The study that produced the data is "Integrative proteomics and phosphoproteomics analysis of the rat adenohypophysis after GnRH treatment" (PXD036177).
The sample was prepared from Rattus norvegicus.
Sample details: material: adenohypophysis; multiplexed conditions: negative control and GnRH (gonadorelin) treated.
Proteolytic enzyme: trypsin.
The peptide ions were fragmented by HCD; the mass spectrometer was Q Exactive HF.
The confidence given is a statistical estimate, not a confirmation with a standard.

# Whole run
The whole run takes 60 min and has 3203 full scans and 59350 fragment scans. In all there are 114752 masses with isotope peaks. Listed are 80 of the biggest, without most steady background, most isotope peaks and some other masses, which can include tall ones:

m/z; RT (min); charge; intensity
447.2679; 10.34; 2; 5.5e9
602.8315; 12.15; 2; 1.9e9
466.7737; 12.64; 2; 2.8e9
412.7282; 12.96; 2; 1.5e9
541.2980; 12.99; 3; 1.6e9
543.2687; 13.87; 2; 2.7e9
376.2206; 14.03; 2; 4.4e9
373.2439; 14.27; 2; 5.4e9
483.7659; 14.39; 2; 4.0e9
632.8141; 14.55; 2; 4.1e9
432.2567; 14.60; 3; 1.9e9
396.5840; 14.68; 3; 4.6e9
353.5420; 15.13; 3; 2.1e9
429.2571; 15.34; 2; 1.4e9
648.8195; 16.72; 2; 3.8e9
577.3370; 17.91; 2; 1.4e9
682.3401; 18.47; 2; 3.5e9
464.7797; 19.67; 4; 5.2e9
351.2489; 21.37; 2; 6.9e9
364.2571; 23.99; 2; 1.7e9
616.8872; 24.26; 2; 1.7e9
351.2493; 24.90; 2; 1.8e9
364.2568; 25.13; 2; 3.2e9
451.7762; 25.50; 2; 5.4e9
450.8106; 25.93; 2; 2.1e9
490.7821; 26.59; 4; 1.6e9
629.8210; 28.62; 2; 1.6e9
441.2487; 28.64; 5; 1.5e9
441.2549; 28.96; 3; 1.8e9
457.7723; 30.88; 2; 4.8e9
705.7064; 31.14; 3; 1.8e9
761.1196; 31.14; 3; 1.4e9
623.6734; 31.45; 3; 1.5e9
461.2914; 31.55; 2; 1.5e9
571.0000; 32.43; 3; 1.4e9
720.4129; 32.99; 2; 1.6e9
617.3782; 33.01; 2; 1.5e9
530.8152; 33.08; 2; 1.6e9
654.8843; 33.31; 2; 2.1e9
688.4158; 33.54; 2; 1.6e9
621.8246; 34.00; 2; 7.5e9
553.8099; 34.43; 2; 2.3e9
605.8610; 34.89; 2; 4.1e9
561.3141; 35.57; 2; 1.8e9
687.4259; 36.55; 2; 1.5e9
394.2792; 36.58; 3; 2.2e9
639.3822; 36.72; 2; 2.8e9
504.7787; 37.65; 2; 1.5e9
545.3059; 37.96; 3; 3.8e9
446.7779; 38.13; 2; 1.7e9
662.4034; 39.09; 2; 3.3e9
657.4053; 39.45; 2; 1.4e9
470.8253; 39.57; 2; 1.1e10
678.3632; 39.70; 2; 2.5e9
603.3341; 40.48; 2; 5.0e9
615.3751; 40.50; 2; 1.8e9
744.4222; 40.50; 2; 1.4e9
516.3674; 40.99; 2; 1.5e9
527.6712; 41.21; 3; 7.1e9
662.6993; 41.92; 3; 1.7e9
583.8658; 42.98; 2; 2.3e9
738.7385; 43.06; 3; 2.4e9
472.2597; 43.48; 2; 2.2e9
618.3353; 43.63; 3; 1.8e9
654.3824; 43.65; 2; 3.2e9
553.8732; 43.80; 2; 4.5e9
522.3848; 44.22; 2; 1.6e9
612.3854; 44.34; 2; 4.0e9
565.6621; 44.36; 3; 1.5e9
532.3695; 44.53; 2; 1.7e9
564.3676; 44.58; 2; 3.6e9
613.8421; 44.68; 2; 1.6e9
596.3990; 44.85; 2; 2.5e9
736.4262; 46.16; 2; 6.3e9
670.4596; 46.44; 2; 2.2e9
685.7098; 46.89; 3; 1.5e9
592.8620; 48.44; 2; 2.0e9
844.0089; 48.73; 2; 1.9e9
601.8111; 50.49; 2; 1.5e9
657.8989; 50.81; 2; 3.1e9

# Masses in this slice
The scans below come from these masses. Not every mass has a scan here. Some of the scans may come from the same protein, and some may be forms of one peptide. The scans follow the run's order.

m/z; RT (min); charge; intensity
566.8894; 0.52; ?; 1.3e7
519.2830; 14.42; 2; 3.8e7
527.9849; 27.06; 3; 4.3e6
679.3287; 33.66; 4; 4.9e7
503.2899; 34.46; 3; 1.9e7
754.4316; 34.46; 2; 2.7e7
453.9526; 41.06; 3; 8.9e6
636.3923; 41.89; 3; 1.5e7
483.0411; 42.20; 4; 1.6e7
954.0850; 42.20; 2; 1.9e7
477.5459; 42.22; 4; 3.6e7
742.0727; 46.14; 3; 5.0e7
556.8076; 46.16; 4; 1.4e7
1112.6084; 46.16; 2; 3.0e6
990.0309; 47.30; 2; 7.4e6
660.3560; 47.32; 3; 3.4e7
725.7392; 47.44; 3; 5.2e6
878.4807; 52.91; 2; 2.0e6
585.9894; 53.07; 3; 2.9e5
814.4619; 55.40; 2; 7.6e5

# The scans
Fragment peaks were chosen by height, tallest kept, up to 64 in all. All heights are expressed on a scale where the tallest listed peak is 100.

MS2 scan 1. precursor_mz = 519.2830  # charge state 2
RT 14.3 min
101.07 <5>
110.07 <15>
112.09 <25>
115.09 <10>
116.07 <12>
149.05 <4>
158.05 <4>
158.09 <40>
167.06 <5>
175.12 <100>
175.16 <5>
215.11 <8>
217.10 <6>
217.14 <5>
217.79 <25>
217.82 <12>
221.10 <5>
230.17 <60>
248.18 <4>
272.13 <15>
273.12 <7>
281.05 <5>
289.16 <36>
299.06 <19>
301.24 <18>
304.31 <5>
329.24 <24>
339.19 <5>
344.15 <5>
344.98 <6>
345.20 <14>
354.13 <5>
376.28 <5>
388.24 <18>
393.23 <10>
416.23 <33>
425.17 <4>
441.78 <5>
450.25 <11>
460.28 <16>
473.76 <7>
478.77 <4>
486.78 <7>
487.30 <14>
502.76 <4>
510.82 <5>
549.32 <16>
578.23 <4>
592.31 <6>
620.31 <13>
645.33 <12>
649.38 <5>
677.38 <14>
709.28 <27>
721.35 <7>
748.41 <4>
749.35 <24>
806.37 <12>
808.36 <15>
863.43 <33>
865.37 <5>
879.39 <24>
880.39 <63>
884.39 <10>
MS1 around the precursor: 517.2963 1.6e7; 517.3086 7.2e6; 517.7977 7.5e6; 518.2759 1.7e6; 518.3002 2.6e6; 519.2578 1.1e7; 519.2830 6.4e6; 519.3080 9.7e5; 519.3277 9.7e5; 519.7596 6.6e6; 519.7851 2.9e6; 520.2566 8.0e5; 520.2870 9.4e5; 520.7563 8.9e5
Candidates:
- [TMT6plex]-YGVQADR | 0.85
Protein: Src substrate cortactin (Cttn, Q66HL2)
Identified fragments: {"immonium Q": 101.07, "immonium R-NH3": 112.09, "y1-NH3": 158.09, "y1": 175.12, "intact tag": 230.17, "y2-H2O": 272.13, "y2-NH3": 273.12, "y3-NH3": 344.15, "b1": 393.23, "b2": 450.25, "b3": 549.32, "y6": 645.33, "a4": 649.38, "b4": 677.38, "b5": 748.41}

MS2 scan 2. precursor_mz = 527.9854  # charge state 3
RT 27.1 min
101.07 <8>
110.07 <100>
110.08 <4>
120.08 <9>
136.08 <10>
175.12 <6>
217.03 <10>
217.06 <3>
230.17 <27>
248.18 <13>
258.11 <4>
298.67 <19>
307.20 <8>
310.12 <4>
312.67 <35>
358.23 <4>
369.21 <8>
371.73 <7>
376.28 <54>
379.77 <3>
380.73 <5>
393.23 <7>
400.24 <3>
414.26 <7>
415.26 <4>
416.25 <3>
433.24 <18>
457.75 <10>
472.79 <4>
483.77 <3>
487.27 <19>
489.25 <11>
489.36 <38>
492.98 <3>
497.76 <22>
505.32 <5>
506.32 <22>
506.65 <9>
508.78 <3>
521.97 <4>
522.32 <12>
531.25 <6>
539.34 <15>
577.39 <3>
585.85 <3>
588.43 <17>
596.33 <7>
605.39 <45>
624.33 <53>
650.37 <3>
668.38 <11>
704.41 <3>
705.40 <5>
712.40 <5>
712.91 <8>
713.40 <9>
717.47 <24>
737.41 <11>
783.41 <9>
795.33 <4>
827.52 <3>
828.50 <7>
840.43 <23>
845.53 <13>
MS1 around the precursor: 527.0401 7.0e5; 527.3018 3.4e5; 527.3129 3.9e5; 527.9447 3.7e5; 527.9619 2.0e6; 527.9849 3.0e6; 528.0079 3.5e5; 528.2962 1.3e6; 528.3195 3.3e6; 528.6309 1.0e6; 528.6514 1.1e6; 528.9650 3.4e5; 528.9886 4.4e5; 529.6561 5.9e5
Candidates:
- [TMT6plex]-QEHIQEVLK[TMT6plex] | 0.99
Protein: Dedicator of cytokinesis protein 4 (Dock4, A0A8I5ZNR8)
Identified fragments: {"immonium Q": 101.07, "immonium H": 110.07, "intact tag": 230.17, "int(QE)": 258.11, "b3 2+": 312.67, "b1": 358.23, "b4 2+": 369.21, "y1": 376.28, "y5-H2O 2+": 414.26, "b5 2+": 433.24, "b2": 487.27, "b6-NH3 2+": 489.25, "y2": 489.36, "b6 2+": 497.76, "prec-NH3 3+": 522.32, "y7-H2O 2+": 539.34, "y3": 588.43, "a3": 596.33, "b3": 624.33, "y4": 717.47, "b4": 737.41, "y5-H2O": 827.52, "y5-NH3": 828.50, "y5": 845.53}

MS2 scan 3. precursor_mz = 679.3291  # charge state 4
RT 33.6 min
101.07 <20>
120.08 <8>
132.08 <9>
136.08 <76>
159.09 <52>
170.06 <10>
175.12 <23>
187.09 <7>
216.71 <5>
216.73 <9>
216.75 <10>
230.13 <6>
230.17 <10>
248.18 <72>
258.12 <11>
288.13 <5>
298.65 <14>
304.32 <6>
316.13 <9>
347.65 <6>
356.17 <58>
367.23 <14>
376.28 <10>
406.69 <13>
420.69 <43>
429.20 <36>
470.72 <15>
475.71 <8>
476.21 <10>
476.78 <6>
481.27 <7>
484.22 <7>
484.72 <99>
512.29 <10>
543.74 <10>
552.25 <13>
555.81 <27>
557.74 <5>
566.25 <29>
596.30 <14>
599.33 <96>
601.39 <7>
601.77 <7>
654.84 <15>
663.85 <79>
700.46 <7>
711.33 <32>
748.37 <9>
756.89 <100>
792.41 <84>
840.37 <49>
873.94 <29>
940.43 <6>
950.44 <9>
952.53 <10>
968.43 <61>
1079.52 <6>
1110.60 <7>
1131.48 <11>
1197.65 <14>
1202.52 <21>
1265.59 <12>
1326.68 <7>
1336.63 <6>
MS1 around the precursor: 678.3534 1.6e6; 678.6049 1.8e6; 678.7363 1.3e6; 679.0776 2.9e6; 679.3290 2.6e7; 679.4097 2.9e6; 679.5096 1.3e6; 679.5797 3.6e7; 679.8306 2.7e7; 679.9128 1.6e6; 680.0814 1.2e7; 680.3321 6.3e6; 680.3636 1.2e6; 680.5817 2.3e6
Candidates: unidentified

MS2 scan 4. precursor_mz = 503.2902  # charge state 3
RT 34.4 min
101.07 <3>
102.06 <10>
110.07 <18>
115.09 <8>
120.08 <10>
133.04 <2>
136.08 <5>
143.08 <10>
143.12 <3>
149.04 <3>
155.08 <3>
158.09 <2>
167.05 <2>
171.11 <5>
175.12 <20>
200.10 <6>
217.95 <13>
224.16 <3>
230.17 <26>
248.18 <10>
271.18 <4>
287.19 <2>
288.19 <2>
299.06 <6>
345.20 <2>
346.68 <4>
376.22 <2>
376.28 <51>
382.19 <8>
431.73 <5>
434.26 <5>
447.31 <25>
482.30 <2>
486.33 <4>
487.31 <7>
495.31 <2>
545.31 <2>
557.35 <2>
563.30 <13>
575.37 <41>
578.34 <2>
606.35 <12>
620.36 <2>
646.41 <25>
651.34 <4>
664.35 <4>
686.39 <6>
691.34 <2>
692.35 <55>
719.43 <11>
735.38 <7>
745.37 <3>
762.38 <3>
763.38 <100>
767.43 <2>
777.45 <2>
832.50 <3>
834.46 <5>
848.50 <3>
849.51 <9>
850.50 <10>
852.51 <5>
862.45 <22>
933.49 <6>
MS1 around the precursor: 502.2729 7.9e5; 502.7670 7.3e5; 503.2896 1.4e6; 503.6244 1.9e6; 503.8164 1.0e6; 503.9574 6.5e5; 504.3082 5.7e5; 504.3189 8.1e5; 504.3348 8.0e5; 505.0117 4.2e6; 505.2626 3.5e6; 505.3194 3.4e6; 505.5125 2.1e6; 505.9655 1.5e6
Candidates:
- [TMT6plex]-GFEEAVAAGAK[TMT6plex] | 0.99
Protein: Hydroxymethylglutaryl-CoA lyase, mitochondrial (Hmgcl, P97519)
Identified fragments: {"immonium E": 102.06, "int(AA-CO)": 115.09, "immonium F": 120.08, "int(AA)": 143.08, "int(AV-CO)": 143.12, "int(AV)": 171.11, "int(AAG)": 200.10, "y2 2+": 224.16, "intact tag": 230.17, "b1": 287.19, "y4 2+": 288.19, "y1": 376.28, "b2": 434.26, "y2": 447.31, "y3-H2O": 486.33, "y3-NH3": 487.31, "b3": 563.30, "y4": 575.37, "y5": 646.41, "a4": 664.35, "b4": 692.35, "a5": 735.38, "b5-H2O": 745.37, "b5": 763.38, "a6": 834.46, "b6": 862.45, "b7": 933.49}

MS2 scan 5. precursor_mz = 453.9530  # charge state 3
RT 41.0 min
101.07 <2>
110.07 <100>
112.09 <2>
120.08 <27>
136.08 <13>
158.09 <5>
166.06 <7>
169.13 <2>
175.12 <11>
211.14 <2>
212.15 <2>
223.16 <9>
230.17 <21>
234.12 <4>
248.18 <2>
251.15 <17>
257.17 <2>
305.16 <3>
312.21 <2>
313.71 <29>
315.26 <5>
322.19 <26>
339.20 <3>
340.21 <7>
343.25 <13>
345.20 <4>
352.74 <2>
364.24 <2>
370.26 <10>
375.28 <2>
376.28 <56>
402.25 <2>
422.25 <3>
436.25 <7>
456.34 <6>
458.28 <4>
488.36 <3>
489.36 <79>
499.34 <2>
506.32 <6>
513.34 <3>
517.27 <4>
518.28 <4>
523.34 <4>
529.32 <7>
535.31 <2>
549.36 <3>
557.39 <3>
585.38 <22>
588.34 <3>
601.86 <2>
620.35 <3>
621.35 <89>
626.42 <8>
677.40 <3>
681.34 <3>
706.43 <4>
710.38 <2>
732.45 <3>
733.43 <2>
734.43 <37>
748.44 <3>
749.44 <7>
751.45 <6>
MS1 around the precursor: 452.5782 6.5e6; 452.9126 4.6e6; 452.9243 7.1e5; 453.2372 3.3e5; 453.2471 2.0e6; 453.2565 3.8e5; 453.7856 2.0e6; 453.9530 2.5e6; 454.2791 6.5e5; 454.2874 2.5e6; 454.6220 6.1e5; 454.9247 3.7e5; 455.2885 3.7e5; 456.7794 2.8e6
Candidates:
- [TMT6plex]-LYDLHLK[TMT6plex] | 0.99
Protein: Dedicator of cytokinesis protein 4 (Dock4, A0A8I5ZNR8)
Identified fragments: {"immonium H": 110.07, "immonium Y": 136.08, "int(LH-CO)": 223.16, "intact tag": 230.17, "int(LH)": 251.15, "y3 2+": 313.71, "a1": 315.26, "b1": 343.25, "int(LHL)": 364.24, "y4 2+": 370.26, "y1": 376.28, "b5 2+": 436.25, "y2": 489.36, "b2": 506.32, "b3": 621.35, "y3": 626.42, "a4": 706.43, "b4": 734.43}

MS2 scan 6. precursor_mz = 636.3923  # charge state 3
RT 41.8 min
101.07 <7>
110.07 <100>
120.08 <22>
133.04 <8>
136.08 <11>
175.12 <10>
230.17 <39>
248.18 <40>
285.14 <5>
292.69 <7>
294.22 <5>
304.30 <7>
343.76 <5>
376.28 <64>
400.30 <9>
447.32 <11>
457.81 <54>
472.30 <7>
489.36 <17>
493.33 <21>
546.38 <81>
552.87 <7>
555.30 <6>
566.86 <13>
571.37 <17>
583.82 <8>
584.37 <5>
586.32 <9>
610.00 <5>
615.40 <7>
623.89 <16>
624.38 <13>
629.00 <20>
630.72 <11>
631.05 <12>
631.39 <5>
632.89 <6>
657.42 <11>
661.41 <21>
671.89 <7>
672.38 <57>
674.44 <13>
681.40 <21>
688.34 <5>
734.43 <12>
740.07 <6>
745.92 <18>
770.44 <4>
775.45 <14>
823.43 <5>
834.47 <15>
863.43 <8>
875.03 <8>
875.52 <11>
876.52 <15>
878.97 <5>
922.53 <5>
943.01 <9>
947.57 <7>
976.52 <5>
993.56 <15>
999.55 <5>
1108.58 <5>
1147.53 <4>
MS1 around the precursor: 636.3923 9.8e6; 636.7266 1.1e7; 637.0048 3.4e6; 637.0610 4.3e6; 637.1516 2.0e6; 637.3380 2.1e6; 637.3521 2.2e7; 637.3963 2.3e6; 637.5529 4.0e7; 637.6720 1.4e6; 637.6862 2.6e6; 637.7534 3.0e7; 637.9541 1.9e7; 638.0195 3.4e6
Candidates:
- [TMT6plex]-K[TMT6plex]VINAFDDGLK[TMT6plex] | 0.99
Protein: Zero beta-globin (Q63011)
Identified fragments: {"immonium F": 120.08, "intact tag": 230.17, "b1 2+": 294.22, "b2 2+": 343.76, "y1": 376.28, "b3 2+": 400.30, "y2": 489.36, "y3": 546.38, "b7 2+": 623.89, "prec-NH3 3+": 630.72, "y4": 661.41, "b8-H2O 2+": 672.38, "b8 2+": 681.40, "y7-H2O": 976.52, "y8": 1108.58}

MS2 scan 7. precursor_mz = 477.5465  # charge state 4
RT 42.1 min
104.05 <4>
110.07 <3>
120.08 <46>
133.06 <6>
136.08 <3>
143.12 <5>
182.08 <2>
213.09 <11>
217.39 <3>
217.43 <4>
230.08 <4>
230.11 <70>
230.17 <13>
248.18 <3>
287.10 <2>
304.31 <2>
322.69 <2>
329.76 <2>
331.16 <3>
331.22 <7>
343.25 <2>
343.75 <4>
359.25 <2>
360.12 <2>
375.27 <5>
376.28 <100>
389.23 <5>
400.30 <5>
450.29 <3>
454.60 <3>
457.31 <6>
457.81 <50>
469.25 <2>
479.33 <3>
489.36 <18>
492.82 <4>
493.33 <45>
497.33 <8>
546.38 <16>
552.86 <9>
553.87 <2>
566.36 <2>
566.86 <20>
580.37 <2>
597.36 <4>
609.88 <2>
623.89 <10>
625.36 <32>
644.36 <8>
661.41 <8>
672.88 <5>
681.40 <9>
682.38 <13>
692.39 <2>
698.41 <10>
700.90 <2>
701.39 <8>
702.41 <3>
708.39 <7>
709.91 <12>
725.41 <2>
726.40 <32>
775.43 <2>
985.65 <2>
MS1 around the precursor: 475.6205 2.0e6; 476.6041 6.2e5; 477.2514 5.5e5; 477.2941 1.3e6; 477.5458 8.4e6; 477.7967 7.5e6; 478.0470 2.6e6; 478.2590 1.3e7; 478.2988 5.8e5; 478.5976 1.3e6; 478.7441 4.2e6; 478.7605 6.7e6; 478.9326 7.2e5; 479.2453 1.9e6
The same neutral mass as scan 6, in a different charge state and at about the same time. Recurring here: scan 6's b2 2+, b3 2+, b7 2+, b8 2+, y1, y2, y3 and y4.
Candidates:
- [TMT6plex]-K[TMT6plex]VINAFDDGLK[TMT6plex] | 0.99
Protein: Zero beta-globin (Q63011)
Identified fragments: {"immonium F": 120.08, "intact tag": 230.17, "b2 2+": 343.75, "y1-NH3": 359.25, "y1": 376.28, "b3 2+": 400.30, "y2": 489.36, "y3": 546.38, "b6 2+": 566.36, "b7 2+": 623.89, "y4": 661.41, "b8-NH3 2+": 672.88, "b8 2+": 681.40, "b9-H2O 2+": 700.90, "b9-NH3 2+": 701.39, "b9 2+": 709.91}

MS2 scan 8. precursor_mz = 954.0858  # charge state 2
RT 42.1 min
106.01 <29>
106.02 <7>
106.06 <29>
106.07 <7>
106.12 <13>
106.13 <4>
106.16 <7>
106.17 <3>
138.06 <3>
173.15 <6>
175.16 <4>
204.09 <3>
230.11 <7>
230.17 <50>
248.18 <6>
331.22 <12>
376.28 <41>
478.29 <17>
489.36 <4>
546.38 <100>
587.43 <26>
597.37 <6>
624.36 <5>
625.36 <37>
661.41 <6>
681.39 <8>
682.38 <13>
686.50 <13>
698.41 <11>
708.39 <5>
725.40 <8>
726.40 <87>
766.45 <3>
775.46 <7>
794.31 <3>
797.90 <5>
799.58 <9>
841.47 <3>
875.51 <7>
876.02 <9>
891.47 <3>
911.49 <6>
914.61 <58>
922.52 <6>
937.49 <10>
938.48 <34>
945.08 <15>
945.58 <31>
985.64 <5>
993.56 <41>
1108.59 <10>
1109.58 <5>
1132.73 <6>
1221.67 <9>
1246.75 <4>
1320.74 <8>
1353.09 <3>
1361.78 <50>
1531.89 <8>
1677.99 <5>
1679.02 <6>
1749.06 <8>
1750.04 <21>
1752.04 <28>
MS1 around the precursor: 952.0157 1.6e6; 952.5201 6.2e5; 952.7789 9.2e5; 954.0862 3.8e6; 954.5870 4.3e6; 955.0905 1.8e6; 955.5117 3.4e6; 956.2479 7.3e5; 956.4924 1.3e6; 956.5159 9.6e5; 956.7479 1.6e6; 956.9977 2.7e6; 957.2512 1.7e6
The same neutral mass as scan 7, in a different charge state and at about the same time. Shared peaks include that scan's b8 2+, y1, y2, y3 and y4.
Candidates:
- [TMT6plex]-K[TMT6plex]VINAFDDGLK[TMT6plex] | 0.99
Protein: Zero beta-globin (Q63011)
Identified fragments: {"intact tag": 230.17, "y1": 376.28, "y2": 489.36, "y3": 546.38, "b1": 587.43, "y4": 661.41, "b8 2+": 681.39, "b2": 686.50, "b10 2+": 766.45, "b3": 799.58, "prec-H2O 2+": 945.08, "prec-NH3 2+": 945.58, "y8": 1108.59, "y9": 1221.67, "b7": 1246.75, "y10": 1320.74, "b8": 1361.78, "b10": 1531.89}

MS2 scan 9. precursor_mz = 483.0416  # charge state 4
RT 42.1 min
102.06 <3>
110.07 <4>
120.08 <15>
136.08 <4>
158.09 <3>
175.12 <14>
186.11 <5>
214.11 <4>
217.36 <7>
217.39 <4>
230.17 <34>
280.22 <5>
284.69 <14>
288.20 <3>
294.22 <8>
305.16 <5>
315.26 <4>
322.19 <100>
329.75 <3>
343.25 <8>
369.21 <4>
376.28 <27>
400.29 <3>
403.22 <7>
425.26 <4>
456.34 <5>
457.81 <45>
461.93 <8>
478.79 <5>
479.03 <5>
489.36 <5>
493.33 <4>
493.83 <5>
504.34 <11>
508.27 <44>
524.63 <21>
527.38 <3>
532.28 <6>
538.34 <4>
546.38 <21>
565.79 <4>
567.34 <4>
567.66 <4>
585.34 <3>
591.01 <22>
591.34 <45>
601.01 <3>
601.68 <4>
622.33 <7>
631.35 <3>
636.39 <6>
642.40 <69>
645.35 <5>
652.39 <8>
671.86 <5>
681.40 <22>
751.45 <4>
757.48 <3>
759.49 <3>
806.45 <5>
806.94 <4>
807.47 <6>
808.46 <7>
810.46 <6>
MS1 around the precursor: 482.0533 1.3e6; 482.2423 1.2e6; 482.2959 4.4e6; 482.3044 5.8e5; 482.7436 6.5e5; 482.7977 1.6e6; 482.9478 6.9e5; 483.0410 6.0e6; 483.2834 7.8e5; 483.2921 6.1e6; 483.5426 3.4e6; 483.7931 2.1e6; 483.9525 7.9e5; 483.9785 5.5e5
Candidates:
- [TMT6plex]-K[TMT6plex]VINAFDDGLK[TMT6plex] plus a sodium ion in place of a proton (+21.982 Da), site not determined | 0.40
Protein: Zero beta-globin (Q63011), if the peptide is right
Identified fragments: {"immonium F": 120.08, "intact tag": 230.17, "b1 2+": 294.22, "y1": 376.28, "b3 2+": 400.29, "prec-NH3 4+": 478.79, "prec-NH3 4+ isotope": 479.03, "y2": 489.36, "y3": 546.38, "y8 2+": 565.79, "y9 2+": 622.33, "y10 2+": 671.86}

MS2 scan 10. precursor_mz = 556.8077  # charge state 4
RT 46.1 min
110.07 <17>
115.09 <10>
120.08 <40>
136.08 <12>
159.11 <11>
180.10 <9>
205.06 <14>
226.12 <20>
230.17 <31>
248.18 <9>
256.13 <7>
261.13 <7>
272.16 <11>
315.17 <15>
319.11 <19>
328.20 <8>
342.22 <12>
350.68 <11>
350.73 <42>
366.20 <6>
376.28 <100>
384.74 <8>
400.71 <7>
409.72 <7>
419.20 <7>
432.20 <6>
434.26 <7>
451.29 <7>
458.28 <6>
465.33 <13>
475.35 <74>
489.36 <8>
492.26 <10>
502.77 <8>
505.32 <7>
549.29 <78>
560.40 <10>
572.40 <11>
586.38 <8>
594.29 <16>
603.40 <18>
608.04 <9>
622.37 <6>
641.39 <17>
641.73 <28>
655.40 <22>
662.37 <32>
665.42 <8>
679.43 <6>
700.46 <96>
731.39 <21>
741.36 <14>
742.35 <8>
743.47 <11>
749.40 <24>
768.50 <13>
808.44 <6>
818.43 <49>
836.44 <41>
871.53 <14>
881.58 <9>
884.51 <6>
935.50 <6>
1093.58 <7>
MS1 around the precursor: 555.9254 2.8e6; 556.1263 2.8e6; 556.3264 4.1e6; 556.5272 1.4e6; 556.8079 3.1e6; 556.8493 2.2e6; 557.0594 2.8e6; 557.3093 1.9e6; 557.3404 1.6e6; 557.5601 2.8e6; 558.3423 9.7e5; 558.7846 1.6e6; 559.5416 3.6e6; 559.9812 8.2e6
Candidates:
- [TMT6plex]-FGDLSSVSAIM[Oxidation]GNPQVK[TMT6plex] | 0.99
Protein: Zero beta-globin (Q63011)
Identified fragments: {"immonium F": 120.08, "int(M[Oxidation]G)": 205.06, "int(PQ)": 226.12, "intact tag": 230.17, "int(IM[Oxidation])": 261.13, "int(SAI)": 272.16, "int(M[Oxidation]GN)": 319.11, "y4-NH3 2+": 342.22, "y4 2+": 350.73, "y1": 376.28, "int(SAIM[Oxidation])": 419.20, "int(IM[Oxidation]GN)": 432.20, "b2": 434.26, "y2": 475.35, "b3": 549.29, "y3-NH3": 586.38, "y3": 603.40, "b4": 662.37, "y4": 700.46, "b5-H2O": 731.39, "b5": 749.40, "a6": 808.44, "b6-H2O": 818.43, "b6": 836.44, "y6": 871.53, "b7": 935.50, "b9": 1093.58}

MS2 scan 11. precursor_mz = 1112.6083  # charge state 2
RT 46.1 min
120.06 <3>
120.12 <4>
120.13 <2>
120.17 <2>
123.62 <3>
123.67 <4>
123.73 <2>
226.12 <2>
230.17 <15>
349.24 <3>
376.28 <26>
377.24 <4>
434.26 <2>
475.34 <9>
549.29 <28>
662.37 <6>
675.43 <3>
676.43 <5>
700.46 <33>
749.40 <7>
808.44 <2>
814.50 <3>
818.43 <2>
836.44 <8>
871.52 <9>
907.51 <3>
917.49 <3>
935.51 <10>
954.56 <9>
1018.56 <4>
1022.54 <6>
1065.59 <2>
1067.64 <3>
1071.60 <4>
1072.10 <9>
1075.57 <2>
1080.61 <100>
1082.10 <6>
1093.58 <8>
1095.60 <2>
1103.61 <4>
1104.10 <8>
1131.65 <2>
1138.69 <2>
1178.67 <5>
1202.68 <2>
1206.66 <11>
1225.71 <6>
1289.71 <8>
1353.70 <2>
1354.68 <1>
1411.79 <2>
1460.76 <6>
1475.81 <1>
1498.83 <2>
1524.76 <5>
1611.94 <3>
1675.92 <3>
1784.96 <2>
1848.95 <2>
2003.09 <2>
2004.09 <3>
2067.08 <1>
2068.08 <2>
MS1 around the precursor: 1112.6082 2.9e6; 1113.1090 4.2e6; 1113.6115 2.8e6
Same neutral mass as scan 10, at another charge and at about the same time. Shared peaks include scan 10's b5, b6, b7, b9, y1, y2, y4 and y6.
Candidates:
- [TMT6plex]-FGDLSSVSAIM[Oxidation]GNPQVK[TMT6plex] | 0.99
Protein: Zero beta-globin (Q63011)
Identified fragments: {"int(PQ)": 226.12, "intact tag": 230.17, "a1": 349.24, "y1": 376.28, "b1": 377.24, "b2": 434.26, "y2": 475.34, "b3": 549.29, "b4": 662.37, "y4": 700.46, "b5": 749.40, "a6": 808.44, "y5": 814.50, "b6-H2O": 818.43, "b6": 836.44, "y6": 871.52, "a7": 907.51, "b7-H2O": 917.49, "b7": 935.51, "y7-CH4SO": 954.56, "y7": 1018.56, "b8": 1022.54, "y8-CH4SO": 1067.64, "b9-H2O": 1075.57, "prec-CH4SO 2+": 1080.61, "b9": 1093.58, "prec-H2O 2+": 1103.61, "prec-NH3 2+": 1104.10, "y8": 1131.65, "y9-CH4SO": 1138.69, "a10": 1178.67, "y9": 1202.68, "b10": 1206.66, "y10-CH4SO": 1225.71, "y10": 1289.71, "b11": 1353.70, "b13-CH4SO": 1460.76, "y12": 1475.81, "b13": 1524.76, "y14-CH4SO": 1611.94, "y14": 1675.92, "b16": 1848.95}

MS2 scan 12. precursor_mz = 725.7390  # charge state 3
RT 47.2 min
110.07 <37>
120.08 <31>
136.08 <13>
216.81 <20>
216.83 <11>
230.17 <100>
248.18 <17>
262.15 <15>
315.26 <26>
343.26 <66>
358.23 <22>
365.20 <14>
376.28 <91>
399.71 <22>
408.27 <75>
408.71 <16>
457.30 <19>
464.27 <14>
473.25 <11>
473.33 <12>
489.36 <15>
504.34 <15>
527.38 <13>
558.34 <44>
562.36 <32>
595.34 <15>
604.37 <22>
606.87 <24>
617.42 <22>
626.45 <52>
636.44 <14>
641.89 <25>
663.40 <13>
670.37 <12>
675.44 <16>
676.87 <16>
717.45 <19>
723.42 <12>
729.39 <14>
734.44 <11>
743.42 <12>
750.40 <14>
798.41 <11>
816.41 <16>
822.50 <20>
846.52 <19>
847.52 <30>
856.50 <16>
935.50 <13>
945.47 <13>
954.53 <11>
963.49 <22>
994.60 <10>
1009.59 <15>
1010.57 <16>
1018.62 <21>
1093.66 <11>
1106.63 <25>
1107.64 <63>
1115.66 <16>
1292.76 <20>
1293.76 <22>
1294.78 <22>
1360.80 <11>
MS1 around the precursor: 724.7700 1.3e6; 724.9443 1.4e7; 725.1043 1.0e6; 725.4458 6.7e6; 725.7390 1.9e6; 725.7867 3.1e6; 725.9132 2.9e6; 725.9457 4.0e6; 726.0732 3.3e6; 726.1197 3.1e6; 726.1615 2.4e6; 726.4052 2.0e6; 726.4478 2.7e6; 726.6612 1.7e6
Candidates:
- [TMT6plex]-AHYQSFPPPVADFIK[TMT6plex] | 0.99
Protein: Transportin 2 (Tnpo2, D3ZER6)
Identified fragments: {"immonium H": 110.07, "immonium F": 120.08, "immonium Y": 136.08, "intact tag": 230.17, "b4 2+": 365.20, "y1": 376.28, "b5-H2O 2+": 399.71, "b5 2+": 408.71, "b6-H2O 2+": 473.25, "y2": 489.36, "y8 2+": 558.34, "y9 2+": 606.87, "y3": 636.44, "b4": 729.39, "y4-NH3": 734.44, "b5-H2O": 798.41, "b5": 816.41, "y5": 822.50, "a6": 935.50, "b6-H2O": 945.47, "b6": 963.49, "y7": 1018.62, "y8": 1115.66}
Likely interfering peptide: [TMT6plex]-QVFLATWK[TMT6plex]/2 at m/z 725.95, with b2 457.30, y2 562.36, b4 717.45, y5 847.52, y6 994.60, y7 1093.66

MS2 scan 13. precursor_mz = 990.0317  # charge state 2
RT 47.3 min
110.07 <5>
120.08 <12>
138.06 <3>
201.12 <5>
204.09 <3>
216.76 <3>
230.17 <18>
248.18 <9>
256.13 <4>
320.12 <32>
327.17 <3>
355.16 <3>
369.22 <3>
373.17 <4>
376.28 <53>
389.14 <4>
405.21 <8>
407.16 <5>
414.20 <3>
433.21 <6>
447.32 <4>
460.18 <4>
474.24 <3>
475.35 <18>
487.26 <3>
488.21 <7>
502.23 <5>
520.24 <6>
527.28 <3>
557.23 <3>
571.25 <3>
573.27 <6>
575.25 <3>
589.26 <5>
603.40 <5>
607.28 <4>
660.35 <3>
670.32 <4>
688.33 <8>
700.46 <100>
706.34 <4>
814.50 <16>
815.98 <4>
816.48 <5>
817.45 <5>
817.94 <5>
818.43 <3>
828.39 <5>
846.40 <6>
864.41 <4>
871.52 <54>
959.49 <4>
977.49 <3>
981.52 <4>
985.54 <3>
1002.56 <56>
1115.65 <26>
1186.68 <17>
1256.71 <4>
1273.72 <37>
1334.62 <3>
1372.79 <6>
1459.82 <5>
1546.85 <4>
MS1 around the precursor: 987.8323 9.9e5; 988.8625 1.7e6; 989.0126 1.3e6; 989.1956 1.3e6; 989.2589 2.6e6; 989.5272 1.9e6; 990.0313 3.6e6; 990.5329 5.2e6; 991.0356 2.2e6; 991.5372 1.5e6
Against scan 10, the neutral mass is about 245.15 Da lighter. The peaks in common include scan 10's y1, y2, y3, y4 and y6.
Candidates:
- FGDLSSVSAIMGNPQVK[TMT6plex] | 0.99
Protein: Zero beta-globin (Q63011)
Identified fragments: {"immonium F": 120.08, "int(LS)": 201.12, "intact tag": 230.17, "b3": 320.12, "int(GDLS)": 373.17, "y1": 376.28, "a4": 405.21, "b4": 433.21, "y2": 475.35, "b5-H2O": 502.23, "b5": 520.24, "b6-H2O": 589.26, "y3": 603.40, "b6": 607.28, "b7-H2O": 688.33, "y4": 700.46, "b7": 706.34, "y5": 814.50, "b9-H2O": 846.40, "b9": 864.41, "y6": 871.52, "b10-H2O": 959.49, "b10": 977.49, "prec-NH3 2+": 981.52, "y7-NH3": 985.54, "y7": 1002.56, "y8": 1115.65, "y9": 1186.68, "y10": 1273.72, "y11": 1372.79, "y12": 1459.82, "y13": 1546.85}

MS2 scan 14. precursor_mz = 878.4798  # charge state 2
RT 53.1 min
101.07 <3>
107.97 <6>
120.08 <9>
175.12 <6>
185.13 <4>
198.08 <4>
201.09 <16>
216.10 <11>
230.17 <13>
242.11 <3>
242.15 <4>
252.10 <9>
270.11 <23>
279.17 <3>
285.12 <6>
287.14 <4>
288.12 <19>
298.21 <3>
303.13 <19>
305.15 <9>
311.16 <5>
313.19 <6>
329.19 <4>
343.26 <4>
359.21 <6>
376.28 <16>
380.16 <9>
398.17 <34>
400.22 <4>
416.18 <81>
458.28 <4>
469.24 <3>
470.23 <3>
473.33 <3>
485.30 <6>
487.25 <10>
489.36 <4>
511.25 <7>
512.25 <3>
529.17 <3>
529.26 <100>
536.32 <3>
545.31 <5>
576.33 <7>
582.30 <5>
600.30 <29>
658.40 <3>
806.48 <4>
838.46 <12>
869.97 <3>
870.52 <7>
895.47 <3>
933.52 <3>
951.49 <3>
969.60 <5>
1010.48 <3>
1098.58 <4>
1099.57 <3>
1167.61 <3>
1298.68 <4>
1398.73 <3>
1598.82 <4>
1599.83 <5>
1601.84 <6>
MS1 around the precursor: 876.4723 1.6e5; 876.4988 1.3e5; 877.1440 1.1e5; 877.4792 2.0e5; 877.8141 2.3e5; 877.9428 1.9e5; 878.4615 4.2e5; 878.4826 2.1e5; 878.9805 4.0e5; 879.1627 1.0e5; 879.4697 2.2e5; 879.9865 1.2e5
Candidates:
- [TMT6plex]-EVSIFGAASELFTR | 0.90
Protein: Hydroxymethylglutaryl-CoA lyase, mitochondrial (Hmgcl, P97519)
Identified fragments: {"immonium F": 120.08, "y1": 175.12, "intact tag": 230.17, "b1": 359.21, "b2": 458.28, "y4": 536.32, "b3": 545.31, "b4": 658.40, "prec-NH3 2+": 869.97, "b7": 933.52, "y9": 951.49, "y10": 1098.58, "y12": 1298.68}

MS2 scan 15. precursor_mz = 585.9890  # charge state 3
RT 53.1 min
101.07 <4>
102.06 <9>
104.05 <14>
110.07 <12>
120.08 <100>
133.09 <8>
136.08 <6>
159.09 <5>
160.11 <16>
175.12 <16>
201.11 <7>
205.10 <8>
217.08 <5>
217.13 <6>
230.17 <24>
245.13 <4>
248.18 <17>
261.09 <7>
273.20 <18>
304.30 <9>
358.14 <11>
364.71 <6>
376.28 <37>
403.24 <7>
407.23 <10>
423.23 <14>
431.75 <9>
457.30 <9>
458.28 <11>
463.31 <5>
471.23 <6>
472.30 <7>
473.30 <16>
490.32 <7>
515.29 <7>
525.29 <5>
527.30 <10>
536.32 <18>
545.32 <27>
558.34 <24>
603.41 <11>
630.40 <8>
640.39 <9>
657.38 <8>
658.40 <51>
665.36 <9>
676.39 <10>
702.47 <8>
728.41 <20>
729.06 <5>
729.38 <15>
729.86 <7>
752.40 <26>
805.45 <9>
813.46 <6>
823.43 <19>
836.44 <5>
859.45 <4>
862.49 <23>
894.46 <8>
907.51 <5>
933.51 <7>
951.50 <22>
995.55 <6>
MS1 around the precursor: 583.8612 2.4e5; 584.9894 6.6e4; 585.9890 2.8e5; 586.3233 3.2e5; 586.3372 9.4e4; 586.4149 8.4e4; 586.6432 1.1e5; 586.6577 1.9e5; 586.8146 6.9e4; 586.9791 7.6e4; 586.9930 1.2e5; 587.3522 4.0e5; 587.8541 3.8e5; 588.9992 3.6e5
The same neutral mass as scan 14, in a different charge state and at about the same time. The peaks in common include that scan's b2, b3, b4, y1, y4 and y9.
Candidates:
- [TMT6plex]-EVSIFGAASELFTR | 0.99
Protein: Hydroxymethylglutaryl-CoA lyase, mitochondrial (Hmgcl, P97519)
Identified fragments: {"immonium E": 102.06, "immonium F": 120.08, "y1": 175.12, "int(FG)": 205.10, "int(SE)": 217.08, "intact tag": 230.17, "y3": 423.23, "b2": 458.28, "b3-H2O": 527.30, "y4": 536.32, "b3": 545.32, "a4": 630.40, "b4-H2O": 640.39, "b4": 658.40, "y5": 665.36, "y6": 752.40, "y7": 823.43, "b6": 862.49, "y8": 894.46, "y9": 951.50}

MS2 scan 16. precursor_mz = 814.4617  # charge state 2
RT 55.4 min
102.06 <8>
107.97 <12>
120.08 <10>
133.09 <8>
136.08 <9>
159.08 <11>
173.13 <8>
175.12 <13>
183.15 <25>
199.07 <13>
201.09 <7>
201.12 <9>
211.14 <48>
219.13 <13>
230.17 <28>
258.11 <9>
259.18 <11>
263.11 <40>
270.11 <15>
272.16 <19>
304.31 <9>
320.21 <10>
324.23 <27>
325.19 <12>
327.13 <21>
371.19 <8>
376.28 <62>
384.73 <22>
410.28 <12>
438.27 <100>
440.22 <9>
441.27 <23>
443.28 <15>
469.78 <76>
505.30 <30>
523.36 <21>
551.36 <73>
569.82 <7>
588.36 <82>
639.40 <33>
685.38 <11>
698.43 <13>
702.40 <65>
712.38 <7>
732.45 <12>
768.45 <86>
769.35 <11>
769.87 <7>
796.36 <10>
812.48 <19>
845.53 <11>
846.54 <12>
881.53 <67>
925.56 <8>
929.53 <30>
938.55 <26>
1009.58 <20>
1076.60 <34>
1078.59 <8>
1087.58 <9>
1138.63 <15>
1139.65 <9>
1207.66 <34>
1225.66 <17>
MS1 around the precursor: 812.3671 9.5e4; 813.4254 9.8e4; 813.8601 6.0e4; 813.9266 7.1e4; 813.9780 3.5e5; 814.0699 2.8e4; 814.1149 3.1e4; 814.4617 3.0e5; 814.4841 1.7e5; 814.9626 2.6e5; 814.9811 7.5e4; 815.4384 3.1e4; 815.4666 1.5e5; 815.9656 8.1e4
Candidates:
- [TMT6plex]-VNPVEIGAESLASL | 0.99
Protein: Zero beta-globin (Q63011)
Identified fragments: {"immonium E": 102.06, "y2-H2O": 201.12, "y2": 219.13, "intact tag": 230.17, "int(GAE)": 258.11, "y3-H2O": 272.16, "int(EIGA)": 371.19, "int(NPVE)": 440.22, "b2": 443.28, "b4": 639.40, "b5": 768.45, "b6": 881.53, "b7": 938.55, "b8": 1009.58, "b9": 1138.63, "b10-H2O": 1207.66, "b10": 1225.66}

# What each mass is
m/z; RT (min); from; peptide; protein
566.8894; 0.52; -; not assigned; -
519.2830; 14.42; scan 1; [TMT6plex]-YGVQADR; Cttn
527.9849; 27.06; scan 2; [TMT6plex]-QEHIQEVLK[TMT6plex]; Dock4
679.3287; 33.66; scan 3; not assigned; -
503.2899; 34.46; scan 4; [TMT6plex]-GFEEAVAAGAK[TMT6plex]; Hmgcl
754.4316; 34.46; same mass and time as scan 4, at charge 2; [TMT6plex]-GFEEAVAAGAK[TMT6plex]; Hmgcl
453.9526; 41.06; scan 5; [TMT6plex]-LYDLHLK[TMT6plex]; Dock4
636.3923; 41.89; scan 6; [TMT6plex]-K[TMT6plex]VINAFDDGLK[TMT6plex]; Zero beta-globin (Q63011)
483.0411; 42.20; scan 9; [TMT6plex]-K[TMT6plex]VINAFDDGLK[TMT6plex] + a sodium ion in place of a proton (+21.982 Da) (site open) (only a guess); Zero beta-globin (Q63011), if the peptide is right
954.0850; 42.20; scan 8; [TMT6plex]-K[TMT6plex]VINAFDDGLK[TMT6plex]; Zero beta-globin (Q63011)
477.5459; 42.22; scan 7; [TMT6plex]-K[TMT6plex]VINAFDDGLK[TMT6plex]; Zero beta-globin (Q63011)
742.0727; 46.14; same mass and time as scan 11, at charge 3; [TMT6plex]-FGDLSSVSAIM[Oxidation]GNPQVK[TMT6plex]; Zero beta-globin (Q63011)
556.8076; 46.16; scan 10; [TMT6plex]-FGDLSSVSAIM[Oxidation]GNPQVK[TMT6plex]; Zero beta-globin (Q63011)
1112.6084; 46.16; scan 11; [TMT6plex]-FGDLSSVSAIM[Oxidation]GNPQVK[TMT6plex]; Zero beta-globin (Q63011)
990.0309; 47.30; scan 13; FGDLSSVSAIMGNPQVK[TMT6plex]; Zero beta-globin (Q63011)
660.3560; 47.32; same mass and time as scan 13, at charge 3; FGDLSSVSAIMGNPQVK[TMT6plex]; Zero beta-globin (Q63011)
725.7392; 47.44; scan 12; [TMT6plex]-AHYQSFPPPVADFIK[TMT6plex]; Tnpo2
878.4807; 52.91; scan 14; [TMT6plex]-EVSIFGAASELFTR; Hmgcl
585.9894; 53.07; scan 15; [TMT6plex]-EVSIFGAASELFTR; Hmgcl
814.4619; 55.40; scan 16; [TMT6plex]-VNPVEIGAESLASL; Zero beta-globin (Q63011)

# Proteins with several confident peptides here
- Scans 2 and 5: 2 peptides of Dedicator of cytokinesis protein 4 (Dock4, A0A8I5ZNR8). These scans cover residues 695-703 and 1215-1221 of its 1978 residues.
- Scans 4, 14 and 15: 2 peptides of Hydroxymethylglutaryl-CoA lyase, mitochondrial (Hmgcl, P97519). These scans cover residues 112-136 of its 325 residues.
- Scans 6, 7, 8, 10, 11, 13 and 16: 3 peptides of Zero beta-globin (Q63011). These scans cover residues 18-31, 45-61 and 66-76 of its 146 residues. Scan 9 may belong here too.